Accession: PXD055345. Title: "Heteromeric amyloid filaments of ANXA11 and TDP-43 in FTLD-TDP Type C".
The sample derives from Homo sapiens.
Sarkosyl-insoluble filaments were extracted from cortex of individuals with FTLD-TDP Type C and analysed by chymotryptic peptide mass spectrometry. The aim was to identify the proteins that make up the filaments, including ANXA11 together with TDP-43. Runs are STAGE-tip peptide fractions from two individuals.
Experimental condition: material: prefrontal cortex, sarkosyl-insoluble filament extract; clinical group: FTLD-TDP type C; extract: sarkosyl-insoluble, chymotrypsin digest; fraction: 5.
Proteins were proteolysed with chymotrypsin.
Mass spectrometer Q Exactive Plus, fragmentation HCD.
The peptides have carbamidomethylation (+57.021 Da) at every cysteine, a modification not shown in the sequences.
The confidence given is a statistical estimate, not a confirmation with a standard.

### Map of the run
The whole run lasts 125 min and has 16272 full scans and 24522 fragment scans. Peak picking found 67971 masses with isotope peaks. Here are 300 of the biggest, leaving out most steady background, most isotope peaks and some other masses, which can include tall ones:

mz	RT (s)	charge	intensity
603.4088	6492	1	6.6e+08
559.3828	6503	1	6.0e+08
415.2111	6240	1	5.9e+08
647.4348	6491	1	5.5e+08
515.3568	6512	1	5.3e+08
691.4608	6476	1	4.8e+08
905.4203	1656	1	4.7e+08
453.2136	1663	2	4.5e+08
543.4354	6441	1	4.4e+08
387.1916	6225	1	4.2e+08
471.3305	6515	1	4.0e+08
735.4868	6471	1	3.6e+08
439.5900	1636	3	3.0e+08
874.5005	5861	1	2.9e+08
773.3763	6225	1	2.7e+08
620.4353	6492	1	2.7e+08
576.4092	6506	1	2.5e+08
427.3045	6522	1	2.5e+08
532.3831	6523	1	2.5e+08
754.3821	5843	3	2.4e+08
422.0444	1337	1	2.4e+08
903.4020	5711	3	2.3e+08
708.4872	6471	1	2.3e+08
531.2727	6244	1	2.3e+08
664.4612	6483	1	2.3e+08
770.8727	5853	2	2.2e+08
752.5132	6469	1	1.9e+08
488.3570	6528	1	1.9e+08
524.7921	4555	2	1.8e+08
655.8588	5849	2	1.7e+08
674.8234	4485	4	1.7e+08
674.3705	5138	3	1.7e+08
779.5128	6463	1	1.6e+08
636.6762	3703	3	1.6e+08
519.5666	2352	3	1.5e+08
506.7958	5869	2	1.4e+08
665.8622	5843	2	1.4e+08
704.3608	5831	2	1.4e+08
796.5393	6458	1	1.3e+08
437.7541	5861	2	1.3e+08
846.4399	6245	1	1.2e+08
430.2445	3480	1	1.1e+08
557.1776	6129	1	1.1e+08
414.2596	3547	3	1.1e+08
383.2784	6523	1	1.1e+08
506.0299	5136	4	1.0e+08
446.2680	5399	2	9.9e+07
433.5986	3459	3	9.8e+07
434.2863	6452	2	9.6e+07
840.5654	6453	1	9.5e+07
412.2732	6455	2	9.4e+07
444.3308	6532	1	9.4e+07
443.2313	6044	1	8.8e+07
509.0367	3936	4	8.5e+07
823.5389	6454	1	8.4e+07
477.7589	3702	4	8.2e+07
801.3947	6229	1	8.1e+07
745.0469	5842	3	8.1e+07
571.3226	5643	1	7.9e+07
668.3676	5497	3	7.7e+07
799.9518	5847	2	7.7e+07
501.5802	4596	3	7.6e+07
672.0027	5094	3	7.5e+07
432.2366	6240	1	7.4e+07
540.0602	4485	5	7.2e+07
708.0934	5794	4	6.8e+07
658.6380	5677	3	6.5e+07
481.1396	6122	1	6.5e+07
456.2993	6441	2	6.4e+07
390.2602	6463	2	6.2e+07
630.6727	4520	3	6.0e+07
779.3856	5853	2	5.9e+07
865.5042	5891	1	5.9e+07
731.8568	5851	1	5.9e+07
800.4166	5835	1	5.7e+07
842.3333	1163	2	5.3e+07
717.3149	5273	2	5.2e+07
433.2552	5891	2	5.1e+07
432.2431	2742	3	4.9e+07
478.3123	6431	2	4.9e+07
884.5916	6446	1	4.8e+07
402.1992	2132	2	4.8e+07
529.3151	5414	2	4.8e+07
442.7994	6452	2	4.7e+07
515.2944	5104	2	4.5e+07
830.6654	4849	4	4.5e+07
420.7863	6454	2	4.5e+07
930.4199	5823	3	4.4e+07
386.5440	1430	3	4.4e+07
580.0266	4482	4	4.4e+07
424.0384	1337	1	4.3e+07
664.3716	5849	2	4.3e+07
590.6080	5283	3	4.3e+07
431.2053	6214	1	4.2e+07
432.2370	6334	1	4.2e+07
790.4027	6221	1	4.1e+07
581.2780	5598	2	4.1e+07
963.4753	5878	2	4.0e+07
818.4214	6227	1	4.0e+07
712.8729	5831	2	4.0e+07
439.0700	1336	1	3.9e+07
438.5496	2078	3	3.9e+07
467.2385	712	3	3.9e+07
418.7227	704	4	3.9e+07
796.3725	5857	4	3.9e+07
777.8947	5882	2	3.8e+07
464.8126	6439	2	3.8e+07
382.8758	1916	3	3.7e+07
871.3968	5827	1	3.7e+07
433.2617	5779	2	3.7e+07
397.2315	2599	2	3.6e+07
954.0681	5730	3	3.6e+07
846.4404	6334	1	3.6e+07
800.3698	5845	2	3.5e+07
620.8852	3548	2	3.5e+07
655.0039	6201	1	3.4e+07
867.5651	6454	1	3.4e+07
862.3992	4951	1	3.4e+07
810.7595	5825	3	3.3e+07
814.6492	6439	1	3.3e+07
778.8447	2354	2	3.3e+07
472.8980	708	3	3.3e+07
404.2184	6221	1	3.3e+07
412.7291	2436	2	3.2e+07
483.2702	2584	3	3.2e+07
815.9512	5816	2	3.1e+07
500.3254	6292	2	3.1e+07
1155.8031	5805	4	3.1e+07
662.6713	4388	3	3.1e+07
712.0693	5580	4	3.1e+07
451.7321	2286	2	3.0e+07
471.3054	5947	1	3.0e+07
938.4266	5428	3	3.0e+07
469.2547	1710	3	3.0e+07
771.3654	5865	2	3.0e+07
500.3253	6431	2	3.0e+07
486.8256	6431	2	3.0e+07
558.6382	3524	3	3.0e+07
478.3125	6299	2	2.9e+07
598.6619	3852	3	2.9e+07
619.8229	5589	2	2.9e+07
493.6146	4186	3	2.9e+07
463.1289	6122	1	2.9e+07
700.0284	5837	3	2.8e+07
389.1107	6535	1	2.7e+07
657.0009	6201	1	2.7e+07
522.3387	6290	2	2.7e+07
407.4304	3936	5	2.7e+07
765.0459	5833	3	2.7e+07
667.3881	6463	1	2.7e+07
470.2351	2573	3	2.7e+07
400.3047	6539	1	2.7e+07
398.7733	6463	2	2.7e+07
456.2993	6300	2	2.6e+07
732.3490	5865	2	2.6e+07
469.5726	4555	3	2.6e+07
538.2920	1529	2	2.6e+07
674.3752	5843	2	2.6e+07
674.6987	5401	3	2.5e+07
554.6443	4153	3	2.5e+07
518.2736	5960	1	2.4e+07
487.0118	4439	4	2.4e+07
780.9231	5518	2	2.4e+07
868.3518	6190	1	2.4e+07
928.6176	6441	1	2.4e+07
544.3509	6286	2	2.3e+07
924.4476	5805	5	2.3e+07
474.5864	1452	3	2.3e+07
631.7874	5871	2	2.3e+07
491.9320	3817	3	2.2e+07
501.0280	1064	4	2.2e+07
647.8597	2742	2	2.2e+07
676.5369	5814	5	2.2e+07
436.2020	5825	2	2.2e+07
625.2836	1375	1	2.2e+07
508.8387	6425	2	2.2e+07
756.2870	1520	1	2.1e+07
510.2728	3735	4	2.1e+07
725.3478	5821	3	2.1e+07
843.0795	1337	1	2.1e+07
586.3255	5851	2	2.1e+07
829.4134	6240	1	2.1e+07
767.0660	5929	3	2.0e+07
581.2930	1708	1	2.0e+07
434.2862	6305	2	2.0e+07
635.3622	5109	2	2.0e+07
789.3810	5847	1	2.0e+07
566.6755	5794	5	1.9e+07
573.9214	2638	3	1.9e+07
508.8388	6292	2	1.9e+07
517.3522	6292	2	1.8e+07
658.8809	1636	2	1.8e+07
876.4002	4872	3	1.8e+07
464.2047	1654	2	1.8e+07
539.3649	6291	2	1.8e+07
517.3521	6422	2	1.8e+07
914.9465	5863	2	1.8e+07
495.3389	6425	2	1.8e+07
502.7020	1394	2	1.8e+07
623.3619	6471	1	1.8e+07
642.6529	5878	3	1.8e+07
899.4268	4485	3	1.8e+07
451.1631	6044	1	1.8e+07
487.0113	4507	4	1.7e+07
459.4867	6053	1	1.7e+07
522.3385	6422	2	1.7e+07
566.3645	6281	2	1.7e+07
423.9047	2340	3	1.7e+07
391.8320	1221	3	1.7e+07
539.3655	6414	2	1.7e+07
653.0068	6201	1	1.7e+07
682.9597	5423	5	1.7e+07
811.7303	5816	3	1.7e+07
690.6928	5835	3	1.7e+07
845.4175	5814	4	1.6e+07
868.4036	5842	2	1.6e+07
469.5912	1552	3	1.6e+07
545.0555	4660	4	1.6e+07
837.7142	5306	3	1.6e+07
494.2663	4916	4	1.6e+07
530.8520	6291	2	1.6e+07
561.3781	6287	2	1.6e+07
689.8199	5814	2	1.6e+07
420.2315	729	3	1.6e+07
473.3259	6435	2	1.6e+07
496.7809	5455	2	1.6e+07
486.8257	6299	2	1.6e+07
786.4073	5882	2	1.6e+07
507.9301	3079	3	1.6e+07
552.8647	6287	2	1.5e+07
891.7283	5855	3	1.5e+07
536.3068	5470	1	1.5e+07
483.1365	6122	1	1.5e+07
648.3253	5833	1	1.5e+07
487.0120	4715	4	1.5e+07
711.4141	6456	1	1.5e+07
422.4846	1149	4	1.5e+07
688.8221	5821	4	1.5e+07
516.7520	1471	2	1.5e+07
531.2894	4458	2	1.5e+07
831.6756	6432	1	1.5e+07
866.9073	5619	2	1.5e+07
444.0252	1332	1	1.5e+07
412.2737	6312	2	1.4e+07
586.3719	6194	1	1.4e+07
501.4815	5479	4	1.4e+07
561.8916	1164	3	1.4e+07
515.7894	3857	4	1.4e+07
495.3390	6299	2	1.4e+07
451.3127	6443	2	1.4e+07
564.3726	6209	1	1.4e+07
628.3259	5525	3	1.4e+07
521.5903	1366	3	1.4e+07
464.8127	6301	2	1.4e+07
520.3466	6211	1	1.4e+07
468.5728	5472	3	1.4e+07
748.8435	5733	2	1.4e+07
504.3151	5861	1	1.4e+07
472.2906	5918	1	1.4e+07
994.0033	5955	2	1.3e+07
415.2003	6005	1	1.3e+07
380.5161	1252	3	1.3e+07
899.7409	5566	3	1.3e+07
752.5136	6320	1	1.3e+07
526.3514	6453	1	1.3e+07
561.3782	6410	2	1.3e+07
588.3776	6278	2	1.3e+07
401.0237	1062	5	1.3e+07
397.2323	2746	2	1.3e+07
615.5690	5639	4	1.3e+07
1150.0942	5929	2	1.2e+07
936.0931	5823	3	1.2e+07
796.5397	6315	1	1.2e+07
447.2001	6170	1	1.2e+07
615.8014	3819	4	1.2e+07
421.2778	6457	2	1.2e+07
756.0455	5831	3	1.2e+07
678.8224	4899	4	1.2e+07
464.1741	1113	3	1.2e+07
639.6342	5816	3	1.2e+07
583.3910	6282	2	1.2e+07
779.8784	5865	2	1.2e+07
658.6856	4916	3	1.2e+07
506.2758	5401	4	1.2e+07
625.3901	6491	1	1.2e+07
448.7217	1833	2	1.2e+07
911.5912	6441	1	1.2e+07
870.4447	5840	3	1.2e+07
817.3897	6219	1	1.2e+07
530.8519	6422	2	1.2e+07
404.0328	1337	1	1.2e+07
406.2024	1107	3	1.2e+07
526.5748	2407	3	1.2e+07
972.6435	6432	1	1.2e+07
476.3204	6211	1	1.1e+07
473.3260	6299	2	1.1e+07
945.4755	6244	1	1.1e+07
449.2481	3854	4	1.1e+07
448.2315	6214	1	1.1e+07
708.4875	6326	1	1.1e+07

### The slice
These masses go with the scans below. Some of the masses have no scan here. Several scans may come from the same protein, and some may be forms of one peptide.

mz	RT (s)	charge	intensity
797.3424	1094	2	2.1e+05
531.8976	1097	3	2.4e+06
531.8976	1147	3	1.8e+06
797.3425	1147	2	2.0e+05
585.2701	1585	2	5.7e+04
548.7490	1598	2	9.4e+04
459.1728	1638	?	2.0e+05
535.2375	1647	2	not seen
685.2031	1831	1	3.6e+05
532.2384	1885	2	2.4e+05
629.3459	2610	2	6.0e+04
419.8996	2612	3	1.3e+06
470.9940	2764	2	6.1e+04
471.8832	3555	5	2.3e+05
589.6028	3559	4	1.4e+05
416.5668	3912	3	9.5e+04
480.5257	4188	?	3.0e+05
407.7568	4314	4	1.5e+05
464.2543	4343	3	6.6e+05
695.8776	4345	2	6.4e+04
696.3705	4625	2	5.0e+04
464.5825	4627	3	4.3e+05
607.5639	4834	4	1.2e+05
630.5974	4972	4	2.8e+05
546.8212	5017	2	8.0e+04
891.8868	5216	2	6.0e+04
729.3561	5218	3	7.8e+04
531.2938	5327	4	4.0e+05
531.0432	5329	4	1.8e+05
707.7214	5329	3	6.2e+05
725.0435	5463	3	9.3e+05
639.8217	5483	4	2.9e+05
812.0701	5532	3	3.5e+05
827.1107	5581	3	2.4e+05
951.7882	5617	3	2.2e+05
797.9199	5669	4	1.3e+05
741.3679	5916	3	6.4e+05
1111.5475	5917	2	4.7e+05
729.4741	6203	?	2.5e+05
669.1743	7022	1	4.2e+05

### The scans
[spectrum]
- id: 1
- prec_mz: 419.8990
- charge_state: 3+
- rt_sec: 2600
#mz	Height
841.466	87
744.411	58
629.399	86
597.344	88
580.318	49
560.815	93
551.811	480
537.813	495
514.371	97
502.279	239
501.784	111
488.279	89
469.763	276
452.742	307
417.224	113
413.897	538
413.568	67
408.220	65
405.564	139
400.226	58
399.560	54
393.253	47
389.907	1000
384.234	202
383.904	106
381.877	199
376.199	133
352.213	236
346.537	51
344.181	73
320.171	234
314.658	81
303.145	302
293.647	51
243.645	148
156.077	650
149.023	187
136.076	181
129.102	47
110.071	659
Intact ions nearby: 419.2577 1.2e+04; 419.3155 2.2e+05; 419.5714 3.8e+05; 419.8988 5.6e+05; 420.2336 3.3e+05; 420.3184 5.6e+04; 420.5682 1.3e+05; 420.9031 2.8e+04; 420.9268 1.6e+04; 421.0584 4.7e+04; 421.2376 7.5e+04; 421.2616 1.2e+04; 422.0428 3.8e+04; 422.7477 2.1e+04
Identified fragments: 156.077: y1; 597.344: y5; 744.411: y6; 841.466: y7; 469.763: y8^2+; 320.171: b2; 417.224: b3; 452.742: b7^2+; 502.279: b8^2+; 551.811: b9^2+; 580.318: y5-NH3; 303.145: b2-NH3; 413.897: parent-H2O^3+; 110.071: imm. H; 136.076: imm. Y
Best candidate: YRPPFSRVVH [0.99]
From: Myelin-oligodendrocyte glycoprotein (MOG, Q16653)

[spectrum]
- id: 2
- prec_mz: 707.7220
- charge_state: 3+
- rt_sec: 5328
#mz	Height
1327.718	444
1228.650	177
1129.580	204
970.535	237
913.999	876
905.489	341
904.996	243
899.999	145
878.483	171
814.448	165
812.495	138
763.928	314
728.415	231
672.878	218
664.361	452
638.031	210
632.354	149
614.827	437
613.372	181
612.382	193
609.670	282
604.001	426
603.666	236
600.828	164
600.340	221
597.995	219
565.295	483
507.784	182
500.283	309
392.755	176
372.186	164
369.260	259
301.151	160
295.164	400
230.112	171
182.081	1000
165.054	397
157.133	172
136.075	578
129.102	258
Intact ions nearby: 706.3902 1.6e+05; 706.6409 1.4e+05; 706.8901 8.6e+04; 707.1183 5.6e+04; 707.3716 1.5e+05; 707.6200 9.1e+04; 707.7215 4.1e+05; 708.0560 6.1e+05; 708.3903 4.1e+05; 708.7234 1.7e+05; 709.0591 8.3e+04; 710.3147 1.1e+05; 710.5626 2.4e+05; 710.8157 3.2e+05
Identified fragments: 182.081: y1; 295.164: y2; 369.260: b3; 612.382: b5; 812.495: b7; 507.784: b9^2+; 1129.580: b10; 565.295: b10^2+; 1228.650: b11; 614.827: b11^2+; 1327.718: b12; 664.361: b12^2+; 728.415: b13^2+; 763.928: b14^2+; 814.448: b15^2+; 878.483: b16^2+; 913.999: b17^2+; 970.535: b18^2+; 904.996: b17-H2O^2+; 905.489: b17-NH3^2+; 230.112: internal TQ; 301.151: internal ATQ; 372.186: internal ATQA; 136.075: imm. Y
Best candidate: RIVKDSLSDDVVKATQAIY [0.99]
From: Hydroxysteroid dehydrogenase-like protein 2 (HSDL2, Q6YN16)

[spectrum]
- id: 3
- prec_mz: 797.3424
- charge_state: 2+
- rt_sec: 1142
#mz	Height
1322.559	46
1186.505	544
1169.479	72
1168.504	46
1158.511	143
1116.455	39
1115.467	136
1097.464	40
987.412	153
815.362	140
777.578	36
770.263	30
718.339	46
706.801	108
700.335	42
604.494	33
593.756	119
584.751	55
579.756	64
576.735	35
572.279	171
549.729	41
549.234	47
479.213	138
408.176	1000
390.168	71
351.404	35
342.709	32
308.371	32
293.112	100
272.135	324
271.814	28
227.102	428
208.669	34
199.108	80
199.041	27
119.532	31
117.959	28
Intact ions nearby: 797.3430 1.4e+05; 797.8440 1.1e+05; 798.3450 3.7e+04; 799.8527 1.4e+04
Identified fragments: 408.176: y3; 479.213: y4; 1322.559: y12; 272.135: b2; 572.279: b5; 700.335: b6; 815.362: b7; 987.412: b9; 1115.467: b10; 1186.505: b11; 593.756: b11^2+; 706.801: b13^2+; 293.112: y2-H2O; 390.168: y3-H2O; 1097.464: b10-H2O; 549.234: b10-H2O^2+; 549.729: b10-NH3^2+; 1168.504: b11-H2O; 1169.479: b11-NH3; 584.751: b11-H2O^2+; 1158.511: a11; 199.108: internal PE-CO; 227.102: internal PE
Best candidate: RN[+0.9840]GKDQDGDQAPEY [0.90]; or R[+0.9840]NGKDQDGDQAPEY [0.05]
From: Myelin-oligodendrocyte glycoprotein (MOG, Q16653)

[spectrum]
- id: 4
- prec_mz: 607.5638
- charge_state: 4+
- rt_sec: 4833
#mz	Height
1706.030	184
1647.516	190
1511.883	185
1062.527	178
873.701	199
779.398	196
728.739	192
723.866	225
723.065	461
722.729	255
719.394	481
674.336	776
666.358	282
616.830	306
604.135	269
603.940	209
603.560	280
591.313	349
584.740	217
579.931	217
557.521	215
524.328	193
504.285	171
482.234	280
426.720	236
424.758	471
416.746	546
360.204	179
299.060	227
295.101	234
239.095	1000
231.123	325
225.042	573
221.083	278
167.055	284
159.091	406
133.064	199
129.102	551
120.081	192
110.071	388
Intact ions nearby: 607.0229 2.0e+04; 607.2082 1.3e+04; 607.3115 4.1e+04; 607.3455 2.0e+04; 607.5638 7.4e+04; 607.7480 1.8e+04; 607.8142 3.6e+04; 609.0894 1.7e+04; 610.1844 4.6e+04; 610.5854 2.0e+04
Identified fragments: 591.313: y5; 719.394: y6; 360.204: y6^2+; 416.746: y7^2+; 1062.527: y9; 616.830: y11^2+; 674.336: y12^2+; 723.866: y13^2+; 666.358: b6; 426.720: b7^2+; 779.398: y14-NH3^2+; 482.234: b8-NH3^2+; 110.071: imm. H; 159.091: imm. W
Best candidate: TGIKHEWQVN[+0.9840]GLDDIKDRSTL selected as M+1 [0.90]
From: Cofilin-2 (CFL2, Q9Y281)

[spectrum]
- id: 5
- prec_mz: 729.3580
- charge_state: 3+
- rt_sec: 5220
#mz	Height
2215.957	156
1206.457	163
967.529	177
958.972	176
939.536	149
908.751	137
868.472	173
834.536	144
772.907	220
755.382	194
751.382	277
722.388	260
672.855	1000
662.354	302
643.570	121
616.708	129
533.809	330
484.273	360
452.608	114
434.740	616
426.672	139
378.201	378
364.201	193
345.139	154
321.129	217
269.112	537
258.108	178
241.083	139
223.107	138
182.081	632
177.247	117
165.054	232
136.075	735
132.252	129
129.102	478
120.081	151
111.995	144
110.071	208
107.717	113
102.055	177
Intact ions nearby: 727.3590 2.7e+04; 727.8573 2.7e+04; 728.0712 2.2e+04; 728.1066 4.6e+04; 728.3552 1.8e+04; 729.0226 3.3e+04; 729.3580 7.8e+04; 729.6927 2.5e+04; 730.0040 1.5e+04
Identified fragments: 182.081: y1; 269.112: y2; 755.382: b7; 378.201: b7^2+; 868.472: b8; 434.740: b8^2+; 967.529: b9; 484.273: b9^2+; 533.809: b10^2+; 672.855: b12^2+; 722.388: b13^2+; 772.907: b14^2+; 958.972: b17^2+; 258.108: internal QE; 345.139: internal TDQ; 102.055: imm. E; 110.071: imm. H; 136.075: imm. Y
Best candidate: YRGAHGIIVVYDVTDQESY selected as M+1 [0.99]
From: Ras-related protein Rab-1B (RAB1B, Q9H0U4)

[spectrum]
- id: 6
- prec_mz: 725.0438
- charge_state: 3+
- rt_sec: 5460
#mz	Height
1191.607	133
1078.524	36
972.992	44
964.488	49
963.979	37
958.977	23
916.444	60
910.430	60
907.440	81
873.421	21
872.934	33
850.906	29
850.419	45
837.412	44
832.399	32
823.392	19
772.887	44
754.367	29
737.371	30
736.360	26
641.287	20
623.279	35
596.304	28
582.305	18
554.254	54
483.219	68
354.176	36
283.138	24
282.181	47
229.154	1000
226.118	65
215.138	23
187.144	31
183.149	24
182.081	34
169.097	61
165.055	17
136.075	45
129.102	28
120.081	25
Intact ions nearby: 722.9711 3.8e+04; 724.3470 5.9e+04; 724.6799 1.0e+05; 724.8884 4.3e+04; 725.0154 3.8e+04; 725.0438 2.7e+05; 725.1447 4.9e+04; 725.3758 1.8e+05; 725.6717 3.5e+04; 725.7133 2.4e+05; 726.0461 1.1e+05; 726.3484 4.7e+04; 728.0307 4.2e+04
Identified fragments: 229.154: y2; 129.102: b2^2+; 910.430: b7; 1078.524: b9; 1191.607: b10; 596.304: b10^2+; 737.371: b13^2+; 772.887: b14^2+; 837.412: b15^2+; 872.934: b16^2+; 916.444: b17^2+; 972.992: b18^2+; 907.440: b17-H2O^2+; 963.979: b18-H2O^2+; 964.488: b18-NH3^2+; 169.097: internal PA; 226.118: internal PQ; 282.181: internal PAL; 283.138: internal PQG; 354.176: internal PQGA; 483.219: internal PQGAE; 554.254: internal PQGAEA; 136.075: imm. Y
Best candidate: KKMTEEYPALPQGAEASLPL [0.99]
From: Vexin (VXN, Q8TAG6)

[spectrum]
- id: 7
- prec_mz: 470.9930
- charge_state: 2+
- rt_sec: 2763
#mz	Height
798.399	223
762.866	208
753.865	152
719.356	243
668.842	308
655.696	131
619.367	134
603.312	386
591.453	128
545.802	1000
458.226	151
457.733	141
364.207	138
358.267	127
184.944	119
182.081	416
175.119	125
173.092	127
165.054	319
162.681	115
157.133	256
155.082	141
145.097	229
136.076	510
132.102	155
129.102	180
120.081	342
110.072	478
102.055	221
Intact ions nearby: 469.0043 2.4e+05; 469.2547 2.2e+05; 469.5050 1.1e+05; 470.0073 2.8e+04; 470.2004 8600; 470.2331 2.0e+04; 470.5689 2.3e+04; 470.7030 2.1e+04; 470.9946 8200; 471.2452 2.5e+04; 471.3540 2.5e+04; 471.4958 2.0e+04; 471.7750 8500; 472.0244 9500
Identified fragments: nothing assigned
Best candidate: unidentified

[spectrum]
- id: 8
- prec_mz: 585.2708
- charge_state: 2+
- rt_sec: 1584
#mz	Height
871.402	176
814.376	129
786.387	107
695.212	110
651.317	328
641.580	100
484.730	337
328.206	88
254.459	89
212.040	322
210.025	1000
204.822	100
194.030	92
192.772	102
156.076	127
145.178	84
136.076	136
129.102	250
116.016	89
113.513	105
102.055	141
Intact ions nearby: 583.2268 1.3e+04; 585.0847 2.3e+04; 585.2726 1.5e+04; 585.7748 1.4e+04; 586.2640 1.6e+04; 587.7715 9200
Identified fragments: nothing assigned
Best candidate: not identified

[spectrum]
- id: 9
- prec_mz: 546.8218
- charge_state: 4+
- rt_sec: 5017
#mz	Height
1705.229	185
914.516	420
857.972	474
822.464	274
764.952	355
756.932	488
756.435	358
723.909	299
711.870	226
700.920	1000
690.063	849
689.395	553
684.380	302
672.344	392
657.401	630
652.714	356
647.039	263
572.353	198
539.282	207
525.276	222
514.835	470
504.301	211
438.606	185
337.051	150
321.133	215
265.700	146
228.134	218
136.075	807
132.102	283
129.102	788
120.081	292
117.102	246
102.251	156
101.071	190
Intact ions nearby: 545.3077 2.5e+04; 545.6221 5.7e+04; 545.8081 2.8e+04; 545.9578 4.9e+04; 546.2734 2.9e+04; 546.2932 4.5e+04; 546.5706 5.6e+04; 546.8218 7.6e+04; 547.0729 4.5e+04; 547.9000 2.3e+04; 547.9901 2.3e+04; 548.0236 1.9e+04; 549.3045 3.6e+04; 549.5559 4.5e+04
Identified fragments: 514.835: y8^2+; 572.353: y9^2+; 657.401: y11^2+; 438.606: y11^3+; 700.920: y12^2+; 764.952: y13^2+; 822.464: y14^2+; 857.972: y15^2+; 914.516: y16^2+; 652.714: y17^3+; 228.134: b2; 684.380: b13^2+; 756.435: y13-NH3^2+; 101.071: imm. Q; 120.081: imm. F; 756.932: y13-NH3^2+ isotope
Best candidate: VQKLADQSGLDVIRIRKPF selected as M+1 [0.99]
From: Large ribosomal subunit protein mL43 (MRPL43, Q8N983)

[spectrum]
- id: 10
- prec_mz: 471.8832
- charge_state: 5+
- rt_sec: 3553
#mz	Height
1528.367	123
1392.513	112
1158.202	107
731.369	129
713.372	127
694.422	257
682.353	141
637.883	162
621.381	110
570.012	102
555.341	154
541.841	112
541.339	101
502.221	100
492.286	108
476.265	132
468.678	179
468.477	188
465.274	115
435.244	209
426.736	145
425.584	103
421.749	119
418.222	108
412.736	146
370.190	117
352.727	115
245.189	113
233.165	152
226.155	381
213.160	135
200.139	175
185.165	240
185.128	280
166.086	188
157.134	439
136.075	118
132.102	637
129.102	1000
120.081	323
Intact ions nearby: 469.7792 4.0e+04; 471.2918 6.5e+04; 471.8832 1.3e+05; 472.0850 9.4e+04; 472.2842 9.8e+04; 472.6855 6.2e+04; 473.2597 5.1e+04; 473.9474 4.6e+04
Identified fragments: 132.102: y1; 245.189: y2; 352.727: y6^2+; 637.883: y12^2+; 425.584: y12^3+; 694.422: y13^2+; 200.139: b2; 435.244: b9^2+; 370.190: b8-NH3^2+; 426.736: b9-NH3^2+; 476.265: b10-NH3^2+; 468.477: parent-NH3^5+; 468.678: parent-NH3^5+ isotope
Best candidate: KAAKDGANIVIAAKTAQPHPKLL [0.90]
From: Hydroxysteroid dehydrogenase-like protein 2 (HSDL2, Q6YN16)

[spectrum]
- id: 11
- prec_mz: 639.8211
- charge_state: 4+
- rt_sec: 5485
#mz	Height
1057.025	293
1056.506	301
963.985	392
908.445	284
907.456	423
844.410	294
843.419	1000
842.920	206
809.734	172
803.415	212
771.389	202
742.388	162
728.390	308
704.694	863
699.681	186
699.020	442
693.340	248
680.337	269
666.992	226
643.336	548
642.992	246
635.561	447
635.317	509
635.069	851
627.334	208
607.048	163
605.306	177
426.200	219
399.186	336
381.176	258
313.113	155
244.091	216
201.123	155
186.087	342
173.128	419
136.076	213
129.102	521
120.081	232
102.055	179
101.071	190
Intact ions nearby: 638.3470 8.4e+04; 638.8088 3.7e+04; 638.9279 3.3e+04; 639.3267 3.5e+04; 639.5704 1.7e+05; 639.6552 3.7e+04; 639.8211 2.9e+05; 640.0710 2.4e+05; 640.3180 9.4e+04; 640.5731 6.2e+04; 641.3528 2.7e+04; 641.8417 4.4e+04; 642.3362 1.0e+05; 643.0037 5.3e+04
Identified fragments: 627.334: y5; 843.419: y7; 728.390: y12^2+; 842.920: y14^2+; 907.456: y15^2+; 605.306: y15^3+; 963.985: y16^2+; 642.992: y16^3+; 1056.506: y18^2+; 704.694: y18^3+; 771.389: y20^3+; 809.734: y21^3+; 244.091: b2; 742.388: b7; 313.113: b3-H2O; 426.200: b4-H2O; 101.071: a1; 635.069: parent-H2O^4+; 635.317: parent-NH3^4+; 173.128: internal SI-CO; 186.087: internal GQ; 201.123: internal SI; 102.055: imm. E
Best candidate: QDSIGQLENDLRNTKSEMARHL selected as M+1 [0.90]
From: Alpha-internexin (INA, Q16352)

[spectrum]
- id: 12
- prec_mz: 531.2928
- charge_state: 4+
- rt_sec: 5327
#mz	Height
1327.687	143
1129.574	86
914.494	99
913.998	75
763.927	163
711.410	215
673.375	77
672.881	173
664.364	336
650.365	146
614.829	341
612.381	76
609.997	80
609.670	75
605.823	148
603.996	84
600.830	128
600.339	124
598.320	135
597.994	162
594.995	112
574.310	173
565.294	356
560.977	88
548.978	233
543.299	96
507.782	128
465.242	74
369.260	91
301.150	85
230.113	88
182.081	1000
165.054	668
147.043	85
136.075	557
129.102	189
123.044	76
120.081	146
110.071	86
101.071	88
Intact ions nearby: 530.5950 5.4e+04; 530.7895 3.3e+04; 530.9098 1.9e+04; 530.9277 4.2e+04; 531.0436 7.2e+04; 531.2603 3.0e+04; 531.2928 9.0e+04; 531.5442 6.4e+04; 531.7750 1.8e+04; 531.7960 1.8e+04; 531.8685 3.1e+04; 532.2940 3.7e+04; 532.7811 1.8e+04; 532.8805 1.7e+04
Identified fragments: 182.081: y1; 369.260: b3; 612.381: b5; 507.782: b9^2+; 1129.574: b10; 565.294: b10^2+; 614.829: b11^2+; 664.364: b12^2+; 763.927: b14^2+; 543.299: b15^3+; 913.998: b17^2+; 609.670: b17^3+; 605.823: b11-H2O^2+; 230.113: internal TQ; 301.150: internal ATQ; 101.071: imm. Q; 136.075: imm. Y; 914.494: b17^2+ isotope
Best candidate: RIVKDSLSDDVVKATQAIY selected as M+1 [0.98]
From: Hydroxysteroid dehydrogenase-like protein 2 (HSDL2, Q6YN16)

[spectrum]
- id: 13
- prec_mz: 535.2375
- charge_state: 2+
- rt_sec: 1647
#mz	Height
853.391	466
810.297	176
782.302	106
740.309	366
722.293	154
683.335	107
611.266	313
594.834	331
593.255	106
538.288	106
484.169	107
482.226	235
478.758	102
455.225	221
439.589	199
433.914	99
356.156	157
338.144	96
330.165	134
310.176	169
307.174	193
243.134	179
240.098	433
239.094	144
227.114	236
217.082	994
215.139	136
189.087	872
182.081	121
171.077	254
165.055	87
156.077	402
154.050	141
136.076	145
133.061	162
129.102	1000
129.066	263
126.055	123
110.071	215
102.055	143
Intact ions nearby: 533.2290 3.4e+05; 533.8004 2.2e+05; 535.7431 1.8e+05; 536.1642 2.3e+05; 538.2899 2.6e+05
Identified fragments: 182.081: y1; 310.176: y2; 482.226: y4; 611.266: y5; 740.309: y6; 853.391: y7; 217.082: b2; 330.165: b3; 593.255: y5-H2O; 722.293: y6-H2O; 189.087: a2; 215.139: internal EL-CO; 243.134: internal EL; 102.055: imm. E; 136.076: imm. Y
Best candidate: SELEEGDKY [0.98]
From: Heat shock 70 kDa protein 12A (HSPA12A, O43301)

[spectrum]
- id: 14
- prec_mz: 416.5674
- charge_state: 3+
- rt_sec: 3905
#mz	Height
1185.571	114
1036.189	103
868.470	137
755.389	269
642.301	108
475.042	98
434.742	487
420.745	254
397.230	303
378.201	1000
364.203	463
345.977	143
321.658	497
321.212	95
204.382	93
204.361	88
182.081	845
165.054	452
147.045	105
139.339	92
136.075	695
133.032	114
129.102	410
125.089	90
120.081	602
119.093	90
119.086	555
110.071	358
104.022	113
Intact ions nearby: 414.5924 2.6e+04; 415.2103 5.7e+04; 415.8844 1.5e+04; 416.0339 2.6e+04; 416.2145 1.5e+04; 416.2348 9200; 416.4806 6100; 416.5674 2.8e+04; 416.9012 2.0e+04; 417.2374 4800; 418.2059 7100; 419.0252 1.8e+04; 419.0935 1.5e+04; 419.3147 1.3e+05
Identified fragments: 182.081: y1; 642.301: b6; 321.658: b6^2+; 755.389: b7; 378.201: b7^2+; 868.470: b8; 434.742: b8^2+; 110.071: imm. H; 136.075: imm. Y
Best candidate: YRGAHGIIVVY [0.90]
From: Ras-related protein Rab-1B (RAB1B, Q9H0U4) (or a close relative)

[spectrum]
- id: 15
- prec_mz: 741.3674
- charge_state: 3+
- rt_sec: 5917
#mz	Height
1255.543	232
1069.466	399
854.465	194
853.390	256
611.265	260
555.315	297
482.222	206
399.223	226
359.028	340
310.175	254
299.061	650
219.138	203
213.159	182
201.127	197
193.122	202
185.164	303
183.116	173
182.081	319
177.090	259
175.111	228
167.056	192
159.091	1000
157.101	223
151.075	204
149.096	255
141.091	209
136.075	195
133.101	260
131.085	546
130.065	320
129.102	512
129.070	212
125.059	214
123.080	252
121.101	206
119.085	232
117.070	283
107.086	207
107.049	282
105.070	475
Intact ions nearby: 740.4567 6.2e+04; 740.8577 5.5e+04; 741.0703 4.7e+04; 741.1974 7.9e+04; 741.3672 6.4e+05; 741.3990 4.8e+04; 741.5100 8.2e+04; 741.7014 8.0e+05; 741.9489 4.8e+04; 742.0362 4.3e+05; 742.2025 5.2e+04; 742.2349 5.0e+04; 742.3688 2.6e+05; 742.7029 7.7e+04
Against scan 13, this peptide measures about 1152.62 Da heavier. Shared peaks include scan 13's y1, y2, y4, y5 and y7.
Identified fragments: 182.081: y1; 310.175: y2; 482.222: y4; 611.265: y5; 853.390: y7; 1069.466: y9; 1255.543: y10; 213.159: b2; 555.315: b5; 854.465: b8; 185.164: a2; 399.223: internal VIGE; 136.075: imm. Y; 159.091: imm. W
Best candidate: LVENVIGEIWSELEEGDKY [0.99]
From: Heat shock 70 kDa protein 12A (HSPA12A, O43301)

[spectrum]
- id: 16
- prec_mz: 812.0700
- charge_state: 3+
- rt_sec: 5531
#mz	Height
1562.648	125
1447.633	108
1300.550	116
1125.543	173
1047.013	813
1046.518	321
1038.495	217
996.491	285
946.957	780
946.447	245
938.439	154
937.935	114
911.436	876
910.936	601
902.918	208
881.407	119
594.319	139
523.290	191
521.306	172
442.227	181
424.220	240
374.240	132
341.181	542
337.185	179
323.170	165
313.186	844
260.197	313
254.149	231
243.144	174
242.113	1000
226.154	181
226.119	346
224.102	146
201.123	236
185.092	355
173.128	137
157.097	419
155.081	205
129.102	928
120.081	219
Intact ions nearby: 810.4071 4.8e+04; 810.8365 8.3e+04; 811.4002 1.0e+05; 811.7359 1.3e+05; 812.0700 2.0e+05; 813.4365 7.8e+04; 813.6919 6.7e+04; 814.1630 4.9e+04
Identified fragments: 260.197: y2; 374.240: y3; 521.306: y4; 910.936: y15^2+; 946.447: y16^2+; 1046.518: y18^2+; 185.092: b2; 242.113: b3; 341.181: b4; 442.227: b5; 937.935: y16-NH3^2+; 224.102: b3-H2O; 323.170: b4-H2O; 424.220: b5-H2O; 523.290: b6-H2O; 594.319: b7-H2O; 157.097: a2; 313.186: a4; 155.081: internal PG; 173.128: internal VT-CO; 201.123: internal VT; 243.144: internal NK; 254.149: internal PGV; 120.081: imm. F; 911.436: y15^2+ isotope; 938.439: y16-NH3^2+ isotope; 946.957: y16^2+ isotope; 1047.013: y18^2+ isotope
Best candidate: SPGVTVAPEMCPIRATEDFNKL selected as M+2 [0.90]
From: Fibrillin-1 (FBN1, P35555)

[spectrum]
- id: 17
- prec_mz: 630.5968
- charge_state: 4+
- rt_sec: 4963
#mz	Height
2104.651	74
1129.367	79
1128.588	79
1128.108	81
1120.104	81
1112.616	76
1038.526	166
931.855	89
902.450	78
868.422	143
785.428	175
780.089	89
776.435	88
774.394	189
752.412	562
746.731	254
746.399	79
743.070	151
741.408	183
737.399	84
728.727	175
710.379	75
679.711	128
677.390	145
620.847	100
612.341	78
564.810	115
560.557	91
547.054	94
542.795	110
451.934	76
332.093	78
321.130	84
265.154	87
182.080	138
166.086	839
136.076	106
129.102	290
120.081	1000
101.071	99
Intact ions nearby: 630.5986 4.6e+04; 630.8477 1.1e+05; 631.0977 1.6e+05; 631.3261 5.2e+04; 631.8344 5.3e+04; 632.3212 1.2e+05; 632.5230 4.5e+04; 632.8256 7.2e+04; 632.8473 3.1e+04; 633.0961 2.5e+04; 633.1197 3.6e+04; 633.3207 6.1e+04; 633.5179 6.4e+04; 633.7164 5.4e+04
Identified fragments: 166.086: y1; 265.154: y2; 868.422: y7; 1038.526: y9; 1112.616: b9; 620.847: b10^2+; 677.390: b11^2+; 451.934: b11^3+; 741.408: b12^2+; 679.711: b17^3+; 728.727: b18^3+; 1128.108: b19^2+; 752.412: b19^3+; 785.428: b20^3+; 612.341: b10-NH3^2+; 101.071: imm. Q; 120.081: imm. F
Best candidate: KIIRTNEKEQLQGLNDRFAVF [0.90]
From: Alpha-internexin (INA, Q16352)

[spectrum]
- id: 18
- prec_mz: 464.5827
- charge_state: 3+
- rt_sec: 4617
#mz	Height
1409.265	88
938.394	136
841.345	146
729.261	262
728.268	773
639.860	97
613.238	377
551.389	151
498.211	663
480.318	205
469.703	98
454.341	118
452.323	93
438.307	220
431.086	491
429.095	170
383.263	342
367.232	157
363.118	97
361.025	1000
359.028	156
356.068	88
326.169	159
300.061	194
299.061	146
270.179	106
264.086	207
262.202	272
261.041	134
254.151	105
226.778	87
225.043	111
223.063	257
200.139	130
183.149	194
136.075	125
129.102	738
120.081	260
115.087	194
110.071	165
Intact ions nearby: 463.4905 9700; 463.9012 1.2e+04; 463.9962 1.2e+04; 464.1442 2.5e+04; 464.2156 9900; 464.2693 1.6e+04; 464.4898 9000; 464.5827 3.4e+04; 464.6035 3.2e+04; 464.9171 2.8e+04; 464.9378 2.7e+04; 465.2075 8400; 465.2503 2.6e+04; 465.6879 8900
Identified fragments: 498.211: y3; 613.238: y4; 728.268: y5; 841.345: y6; 938.394: y7; 469.703: y7^2+; 454.341: b4; 551.389: b5; 326.169: internal PLN[+0.9840]; 452.323: internal KLLP; 136.075: imm. Y
Best candidate: VKLLPLN[+0.9840]DCRY [0.98]
From: Cofilin-2 (CFL2, Q9Y281)

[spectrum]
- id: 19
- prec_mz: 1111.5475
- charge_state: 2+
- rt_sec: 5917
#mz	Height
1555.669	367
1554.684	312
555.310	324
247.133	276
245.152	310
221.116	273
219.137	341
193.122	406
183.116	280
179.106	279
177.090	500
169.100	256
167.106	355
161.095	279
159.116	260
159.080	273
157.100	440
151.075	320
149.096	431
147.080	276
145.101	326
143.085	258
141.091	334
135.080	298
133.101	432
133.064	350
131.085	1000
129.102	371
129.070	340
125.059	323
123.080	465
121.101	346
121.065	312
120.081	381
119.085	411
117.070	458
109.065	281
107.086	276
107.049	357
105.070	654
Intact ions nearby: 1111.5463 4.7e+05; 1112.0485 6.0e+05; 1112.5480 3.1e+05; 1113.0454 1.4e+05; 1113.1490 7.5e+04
Identified fragments: 1554.684: y13; 555.310: b5
Best candidate: LVENVIGEIWSELEEGDKY [0.50]
From: Heat shock 70 kDa protein 12A (HSPA12A, O43301), if the peptide is right

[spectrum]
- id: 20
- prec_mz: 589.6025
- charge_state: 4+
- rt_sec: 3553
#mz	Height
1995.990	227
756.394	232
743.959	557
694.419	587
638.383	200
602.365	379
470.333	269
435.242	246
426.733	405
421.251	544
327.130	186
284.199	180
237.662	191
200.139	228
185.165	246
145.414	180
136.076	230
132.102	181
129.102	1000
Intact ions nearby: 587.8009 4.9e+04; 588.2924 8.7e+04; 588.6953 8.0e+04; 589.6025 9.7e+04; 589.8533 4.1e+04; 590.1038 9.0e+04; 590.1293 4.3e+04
Same neutral mass as scan 10, in a different charge state and at about the same time. The peaks in common include scan 10's b2, b9^2+, y1 and y13^2+.
Identified fragments: 132.102: y1; 470.333: y4; 602.365: y11^2+; 694.419: y13^2+; 743.959: y14^2+; 200.139: b2; 756.394: b8; 435.242: b9^2+; 426.733: b9-NH3^2+; 284.199: internal VIA
Best candidate: KAAKDGANIVIAAKTAQPHPKLL [0.90]
From: Hydroxysteroid dehydrogenase-like protein 2 (HSDL2, Q6YN16)

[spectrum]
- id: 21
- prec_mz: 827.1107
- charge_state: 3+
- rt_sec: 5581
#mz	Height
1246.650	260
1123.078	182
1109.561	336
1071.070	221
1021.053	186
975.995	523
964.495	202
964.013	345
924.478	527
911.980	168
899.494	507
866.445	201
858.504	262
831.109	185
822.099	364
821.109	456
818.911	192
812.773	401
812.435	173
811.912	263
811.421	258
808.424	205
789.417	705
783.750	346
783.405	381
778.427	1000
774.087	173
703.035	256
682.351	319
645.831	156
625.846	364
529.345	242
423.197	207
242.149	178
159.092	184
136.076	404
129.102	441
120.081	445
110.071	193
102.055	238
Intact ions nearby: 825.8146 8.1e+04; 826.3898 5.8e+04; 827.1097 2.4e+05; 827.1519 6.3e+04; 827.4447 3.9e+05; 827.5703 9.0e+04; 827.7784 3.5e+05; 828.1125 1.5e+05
Identified fragments: 529.345: y4; 858.504: y7; 778.427: y14^2+; 899.494: y16^2+; 964.013: y17^2+; 1071.070: y19^2+; 682.351: b6; 924.478: b8; 625.846: b11^2+; 811.421: b15^2+; 975.995: b18^2+; 423.197: b4-NH3; 1109.561: b20-NH3^2+; 821.109: parent-H2O^3+; 242.149: internal QI; 102.055: imm. E
Best candidate: [-17.0265]-QARTIEIEGLRGANESLERQIL [0.90]
From: Alpha-internexin (INA, Q16352)

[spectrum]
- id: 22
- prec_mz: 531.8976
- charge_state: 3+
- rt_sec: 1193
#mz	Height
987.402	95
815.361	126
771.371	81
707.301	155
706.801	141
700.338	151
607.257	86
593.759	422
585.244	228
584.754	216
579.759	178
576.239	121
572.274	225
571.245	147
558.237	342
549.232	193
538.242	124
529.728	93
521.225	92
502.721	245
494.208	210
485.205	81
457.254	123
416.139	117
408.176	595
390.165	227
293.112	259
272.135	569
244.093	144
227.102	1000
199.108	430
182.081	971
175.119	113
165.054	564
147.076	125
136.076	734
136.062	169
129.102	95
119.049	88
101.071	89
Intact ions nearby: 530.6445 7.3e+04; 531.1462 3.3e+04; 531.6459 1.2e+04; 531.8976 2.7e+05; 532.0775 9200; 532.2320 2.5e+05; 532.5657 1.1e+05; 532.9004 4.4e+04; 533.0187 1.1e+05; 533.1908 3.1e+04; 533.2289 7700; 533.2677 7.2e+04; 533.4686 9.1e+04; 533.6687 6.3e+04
Same neutral mass as scan 3, at another charge. The peaks in common include that scan's b2, b5, b6, b7, b9, b11^2+, b13^2+ and y3.
Identified fragments: 182.081: y1; 408.176: y3; 272.135: b2; 457.254: b4; 572.274: b5; 700.338: b6; 815.361: b7; 987.402: b9; 494.208: b9^2+; 558.237: b10^2+; 593.759: b11^2+; 706.801: b13^2+; 293.112: y2-H2O; 390.165: y3-H2O; 485.205: b9-H2O^2+; 549.232: b10-H2O^2+; 584.754: b11-H2O^2+; 585.244: b11-NH3^2+; 199.108: internal PE-CO; 227.102: internal PE; 244.093: internal DQ; 416.139: internal DQDG; 101.071: imm. Q; 136.076: imm. Y; 707.301: b13^2+ isotope
Best candidate: RN[+0.9840]GKDQDGDQAPEY [0.98]
From: Myelin-oligodendrocyte glycoprotein (MOG, Q16653)

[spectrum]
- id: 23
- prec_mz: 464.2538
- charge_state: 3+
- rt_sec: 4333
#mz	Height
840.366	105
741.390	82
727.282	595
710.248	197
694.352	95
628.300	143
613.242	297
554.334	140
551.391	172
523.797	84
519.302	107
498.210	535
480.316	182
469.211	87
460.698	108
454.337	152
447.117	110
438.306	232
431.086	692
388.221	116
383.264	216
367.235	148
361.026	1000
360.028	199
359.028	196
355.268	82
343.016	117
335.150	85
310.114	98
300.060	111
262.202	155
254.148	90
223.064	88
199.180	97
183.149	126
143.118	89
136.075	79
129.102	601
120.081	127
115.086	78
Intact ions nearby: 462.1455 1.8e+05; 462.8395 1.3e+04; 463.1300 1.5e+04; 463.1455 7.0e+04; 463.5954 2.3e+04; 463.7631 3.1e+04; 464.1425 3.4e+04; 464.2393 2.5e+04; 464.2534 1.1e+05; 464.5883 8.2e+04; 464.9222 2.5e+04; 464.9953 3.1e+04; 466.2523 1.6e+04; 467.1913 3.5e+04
Compared with scan 18, this peptide measures about 0.99 Da lighter. The peaks in common include scan 18's b4, b5, y3 and y4. Shifted by that mass, divided by the ion's charge: scan 18's y5 to 727.282, y6 to 840.366, y7^2+ to 469.211.
Identified fragments: 498.210: y3; 613.242: y4; 727.282: y5; 840.366: y6; 469.211: y7^2+; 454.337: b4; 551.391: b5; 710.248: y5-NH3; 460.698: y7-NH3^2+; 355.268: internal KLL; 136.075: imm. Y
Best candidate: VKLLPLNDCRY [0.99]
From: Cofilin-2 (CFL2, Q9Y281)

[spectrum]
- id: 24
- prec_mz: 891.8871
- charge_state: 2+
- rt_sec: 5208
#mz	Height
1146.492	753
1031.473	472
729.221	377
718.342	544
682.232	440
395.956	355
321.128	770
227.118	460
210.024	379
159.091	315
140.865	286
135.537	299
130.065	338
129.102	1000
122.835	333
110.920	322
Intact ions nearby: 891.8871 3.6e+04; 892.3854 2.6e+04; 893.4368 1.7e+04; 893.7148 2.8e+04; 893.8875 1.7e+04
Identified fragments: 718.342: b6; 1031.473: b10; 1146.492: b11; 159.091: imm. W
Best candidate: KCCGLVNGAADWGNNF [0.60]
From: Tetraspanin-8 (TSPAN8, P19075), if the peptide is right

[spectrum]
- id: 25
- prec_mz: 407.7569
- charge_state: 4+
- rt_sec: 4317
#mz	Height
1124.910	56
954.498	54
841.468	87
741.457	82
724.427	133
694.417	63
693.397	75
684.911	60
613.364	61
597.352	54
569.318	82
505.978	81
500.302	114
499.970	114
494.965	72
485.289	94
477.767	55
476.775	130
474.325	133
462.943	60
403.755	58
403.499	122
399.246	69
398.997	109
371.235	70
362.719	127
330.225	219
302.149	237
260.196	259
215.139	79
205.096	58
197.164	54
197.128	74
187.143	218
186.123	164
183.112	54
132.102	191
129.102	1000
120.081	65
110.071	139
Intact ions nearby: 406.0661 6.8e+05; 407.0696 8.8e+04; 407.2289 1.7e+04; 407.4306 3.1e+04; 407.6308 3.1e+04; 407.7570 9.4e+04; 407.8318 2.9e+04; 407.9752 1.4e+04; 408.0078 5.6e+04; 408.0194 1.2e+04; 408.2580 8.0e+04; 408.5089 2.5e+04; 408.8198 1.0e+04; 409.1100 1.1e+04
Identified fragments: 132.102: y1; 260.196: y2; 187.143: y3^2+; 474.325: y4; 330.225: y6^2+; 462.943: y12^3+; 741.457: b6; 371.235: b6^2+; 485.289: b8^2+; 684.911: b12^2+; 724.427: b6-NH3; 362.719: b6-NH3^2+; 476.775: b8-NH3^2+; 403.499: parent-NH3^4+
Best candidate: KIRTIELDGKTIKL [0.99]
From: Ras-related protein Rab-1B (RAB1B, Q9H0U4) (or a close relative)

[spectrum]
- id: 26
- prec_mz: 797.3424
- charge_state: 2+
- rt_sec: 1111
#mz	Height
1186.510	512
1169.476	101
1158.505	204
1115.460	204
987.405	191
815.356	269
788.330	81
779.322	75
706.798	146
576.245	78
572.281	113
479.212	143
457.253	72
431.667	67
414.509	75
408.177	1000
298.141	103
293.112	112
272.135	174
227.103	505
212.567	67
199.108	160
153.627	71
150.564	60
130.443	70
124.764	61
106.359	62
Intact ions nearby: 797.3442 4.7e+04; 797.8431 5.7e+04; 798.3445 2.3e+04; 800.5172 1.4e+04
The same precursor as scan 3. Recurring here: that scan's b5, b7, b9, b10, b11, b13^2+, y3 and y4.
Identified fragments: 408.177: y3; 479.212: y4; 779.322: y7; 272.135: b2; 457.253: b4; 572.281: b5; 815.356: b7; 987.405: b9; 1115.460: b10; 1186.510: b11; 706.798: b13^2+; 293.112: y2-H2O; 1169.476: b11-NH3; 788.330: parent-H2O^2+; 199.108: internal PE-CO; 227.103: internal PE; 298.141: internal APE
Best candidate: RN[+0.9840]GKDQDGDQAPEY [0.95]
From: Myelin-oligodendrocyte glycoprotein (MOG, Q16653)

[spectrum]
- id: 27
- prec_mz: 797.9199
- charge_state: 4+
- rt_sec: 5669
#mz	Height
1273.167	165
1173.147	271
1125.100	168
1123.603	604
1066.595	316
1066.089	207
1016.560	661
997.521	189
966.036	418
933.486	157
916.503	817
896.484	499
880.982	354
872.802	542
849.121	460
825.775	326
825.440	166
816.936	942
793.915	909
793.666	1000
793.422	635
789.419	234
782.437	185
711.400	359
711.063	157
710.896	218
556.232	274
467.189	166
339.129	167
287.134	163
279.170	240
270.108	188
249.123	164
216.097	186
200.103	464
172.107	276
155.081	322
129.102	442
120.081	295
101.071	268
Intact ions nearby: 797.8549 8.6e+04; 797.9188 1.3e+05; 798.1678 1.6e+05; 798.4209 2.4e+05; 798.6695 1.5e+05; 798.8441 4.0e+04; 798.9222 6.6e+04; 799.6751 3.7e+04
Identified fragments: 710.896: y12^2+; 816.936: y14^2+; 880.982: y15^2+; 916.503: y16^2+; 966.036: y17^2+; 1016.560: y18^2+; 1066.089: y19^2+; 711.063: y19^3+; 1123.603: y20^2+; 1173.147: y21^2+; 782.437: y21^3+; 825.440: y22^3+; 1273.167: y23^2+; 849.121: y23^3+; 872.802: y24^3+; 896.484: y25^3+; 200.103: b2; 287.134: b3; 270.108: b3-NH3; 556.232: b6-NH3; 101.071: a1; 172.107: a2; 793.422: parent-H2O^4+; 793.666: parent-NH3^4+; 216.097: internal SQ; 711.400: y19^3+ isotope; 793.915: parent-NH3^4+ isotope; 825.775: y22^3+ isotope; 1066.595: y19^2+ isotope
Best candidate: QASSQAAAEVDVTVAKPDLTSALREIRAQY [0.99]
From: Alpha-internexin (INA, Q16352)

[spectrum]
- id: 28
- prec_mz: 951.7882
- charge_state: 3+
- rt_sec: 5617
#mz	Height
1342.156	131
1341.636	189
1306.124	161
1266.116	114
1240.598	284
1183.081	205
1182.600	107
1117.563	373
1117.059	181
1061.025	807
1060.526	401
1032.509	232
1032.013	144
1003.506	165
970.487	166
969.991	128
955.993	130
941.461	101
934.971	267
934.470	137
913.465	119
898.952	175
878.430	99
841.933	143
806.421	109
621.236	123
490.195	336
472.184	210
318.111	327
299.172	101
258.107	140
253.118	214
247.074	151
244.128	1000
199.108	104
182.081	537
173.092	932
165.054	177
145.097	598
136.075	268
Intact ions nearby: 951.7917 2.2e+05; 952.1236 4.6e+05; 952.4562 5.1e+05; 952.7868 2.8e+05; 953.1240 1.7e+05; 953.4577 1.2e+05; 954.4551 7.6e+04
Identified fragments: 182.081: y1; 253.118: y2; 1003.506: y18^2+; 1032.013: y19^2+; 1060.526: y20^2+; 1117.059: y21^2+; 173.092: b2; 244.128: b3; 490.195: b5; 621.236: b6; 472.184: b5-H2O; 145.097: a2; 247.074: internal MD; 258.107: internal ADA; 318.111: internal AMD; 136.075: imm. Y; 1032.509: y19^2+ isotope; 1061.025: y20^2+ isotope; 1117.563: y21^2+ isotope
Best candidate: TAAMDMLGGPGIESQCRKVDIIADAAY [0.90]
From: Hydroxysteroid dehydrogenase-like protein 2 (HSDL2, Q6YN16)

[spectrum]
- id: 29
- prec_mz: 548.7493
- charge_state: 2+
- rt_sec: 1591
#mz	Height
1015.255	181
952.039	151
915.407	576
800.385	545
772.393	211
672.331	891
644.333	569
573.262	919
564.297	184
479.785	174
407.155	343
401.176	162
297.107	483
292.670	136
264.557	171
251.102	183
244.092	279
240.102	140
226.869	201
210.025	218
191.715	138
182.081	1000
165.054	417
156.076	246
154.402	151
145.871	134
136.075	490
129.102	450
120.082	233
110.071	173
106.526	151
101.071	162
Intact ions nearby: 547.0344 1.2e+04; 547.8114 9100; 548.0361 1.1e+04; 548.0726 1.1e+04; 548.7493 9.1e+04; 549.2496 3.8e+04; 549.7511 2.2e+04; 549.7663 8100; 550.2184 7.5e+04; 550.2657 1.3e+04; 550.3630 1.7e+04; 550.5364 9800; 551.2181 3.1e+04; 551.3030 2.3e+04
Identified fragments: 182.081: y1; 297.107: y2; 401.176: b3; 573.262: b5; 672.331: b6; 800.385: b7; 915.407: b8; 407.155: y3-H2O; 644.333: a6; 772.393: a7; 244.092: internal QD; 101.071: imm. Q; 136.075: imm. Y
Best candidate: RDETAVQDY [0.99]
From: Prolyl endopeptidase (PREP, P48147)

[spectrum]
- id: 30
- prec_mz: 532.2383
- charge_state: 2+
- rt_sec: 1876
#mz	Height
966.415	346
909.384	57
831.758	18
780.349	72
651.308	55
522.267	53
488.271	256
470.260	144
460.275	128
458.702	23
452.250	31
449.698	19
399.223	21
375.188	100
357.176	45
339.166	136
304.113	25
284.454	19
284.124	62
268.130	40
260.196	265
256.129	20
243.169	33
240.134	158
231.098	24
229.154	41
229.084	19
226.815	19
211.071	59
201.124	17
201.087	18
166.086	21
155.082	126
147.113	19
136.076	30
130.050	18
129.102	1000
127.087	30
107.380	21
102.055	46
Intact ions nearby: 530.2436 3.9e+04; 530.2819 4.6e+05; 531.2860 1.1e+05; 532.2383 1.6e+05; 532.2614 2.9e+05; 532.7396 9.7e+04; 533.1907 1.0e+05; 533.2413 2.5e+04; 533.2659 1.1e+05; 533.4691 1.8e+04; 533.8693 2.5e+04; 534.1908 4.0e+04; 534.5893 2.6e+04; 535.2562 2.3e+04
Identified fragments: 166.086: y1; 522.267: y4; 651.308: y5; 780.349: y6; 966.415: y8; 155.082: b2; 284.124: b3; 449.698: b8^2+; 127.087: a2; 256.129: a3; 102.055: imm. E
Best candidate: PGEEEERAF [0.99]
From: E3 ubiquitin-protein ligase RNF31 (RNF31, Q96EP0)

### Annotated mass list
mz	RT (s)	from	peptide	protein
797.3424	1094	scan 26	RN[+0.9840]GKDQDGDQAPEY	MOG
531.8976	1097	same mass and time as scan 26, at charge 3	RN[+0.9840]GKDQDGDQAPEY	MOG
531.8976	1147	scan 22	RN[+0.9840]GKDQDGDQAPEY	MOG
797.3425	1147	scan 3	RN[+0.9840]GKDQDGDQAPEY (site uncertain)	MOG
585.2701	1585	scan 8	not assigned	-
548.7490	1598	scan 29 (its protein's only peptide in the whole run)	RDETAVQDY	PREP (rests on one peptide)
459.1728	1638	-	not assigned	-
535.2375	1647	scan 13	SELEEGDKY	HSPA12A
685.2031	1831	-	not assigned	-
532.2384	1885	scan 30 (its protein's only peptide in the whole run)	PGEEEERAF	RNF31 (rests on one peptide)
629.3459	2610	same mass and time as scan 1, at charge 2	YRPPFSRVVH	MOG
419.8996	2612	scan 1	YRPPFSRVVH	MOG
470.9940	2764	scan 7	not assigned	-
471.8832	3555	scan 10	KAAKDGANIVIAAKTAQPHPKLL	HSDL2
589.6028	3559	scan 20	KAAKDGANIVIAAKTAQPHPKLL	HSDL2
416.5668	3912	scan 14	YRGAHGIIVVY	RAB1B (or a close relative)
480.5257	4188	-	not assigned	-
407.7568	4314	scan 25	KIRTIELDGKTIKL	RAB1B (or a close relative)
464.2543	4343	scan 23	VKLLPLNDCRY	CFL2
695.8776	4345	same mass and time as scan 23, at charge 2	VKLLPLNDCRY	CFL2
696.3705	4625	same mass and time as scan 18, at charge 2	VKLLPLN[+0.9840]DCRY	CFL2
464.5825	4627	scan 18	VKLLPLN[+0.9840]DCRY	CFL2
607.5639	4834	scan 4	TGIKHEWQVN[+0.9840]GLDDIKDRSTL selected as M+1	CFL2
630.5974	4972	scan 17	KIIRTNEKEQLQGLNDRFAVF	INA
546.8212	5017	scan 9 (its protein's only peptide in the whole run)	VQKLADQSGLDVIRIRKPF selected as M+1	MRPL43 (rests on one peptide)
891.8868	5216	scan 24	KCCGLVNGAADWGNNF (uncertain)	TSPAN8, if the peptide is right
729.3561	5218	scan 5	YRGAHGIIVVYDVTDQESY selected as M+1	RAB1B
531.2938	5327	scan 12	RIVKDSLSDDVVKATQAIY selected as M+1	HSDL2
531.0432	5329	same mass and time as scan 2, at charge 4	RIVKDSLSDDVVKATQAIY	HSDL2
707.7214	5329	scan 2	RIVKDSLSDDVVKATQAIY	HSDL2
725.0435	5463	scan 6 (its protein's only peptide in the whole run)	KKMTEEYPALPQGAEASLPL	VXN (rests on one peptide)
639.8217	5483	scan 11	QDSIGQLENDLRNTKSEMARHL selected as M+1	INA
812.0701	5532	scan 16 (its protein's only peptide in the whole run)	SPGVTVAPEMCPIRATEDFNKL selected as M+2	FBN1 (rests on one peptide)
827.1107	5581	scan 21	[-17.0265]-QARTIEIEGLRGANESLERQIL	INA
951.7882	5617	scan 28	TAAMDMLGGPGIESQCRKVDIIADAAY	HSDL2
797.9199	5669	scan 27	QASSQAAAEVDVTVAKPDLTSALREIRAQY	INA
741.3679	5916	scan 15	LVENVIGEIWSELEEGDKY	HSPA12A
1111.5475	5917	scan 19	LVENVIGEIWSELEEGDKY (only a guess)	HSPA12A, if the peptide is right
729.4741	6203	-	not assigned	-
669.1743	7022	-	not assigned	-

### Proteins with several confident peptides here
- Scans 1, 3, 22 and 26: 2 peptides of Myelin-oligodendrocyte glycoprotein (MOG, Q16653). These scans cover residues 69-78 and 81-94 of its 247 residues.
- Scans 2, 10, 12, 20 and 28: 3 peptides of Hydroxysteroid dehydrogenase-like protein 2 (HSDL2, Q6YN16). These scans cover residues 29-51, 203-229 and 315-333 of its 418 residues.
- Scans 4, 18 and 23: 2 peptides of Cofilin-2 (CFL2, Q9Y281). These scans cover residues 72-82 and 129-149 of its 166 residues.
- Scans 5, 14 and 25: 3 peptides of Ras-related protein Rab-1B (RAB1B, Q9H0U4). These scans cover residues 46-59 and 78-96 of its 201 residues. 2 of the peptides could also come from a close relative.
- Scans 11, 17, 21 and 27: 4 peptides of Alpha-internexin (INA, Q16352). These scans cover residues 88-108, 243-272, 320-341 and 355-376 of its 499 residues.
- Scans 13 and 15: 2 peptides of Heat shock 70 kDa protein 12A (HSPA12A, O43301). These scans cover residues 293-311 of its 675 residues. Scan 19 may belong here too.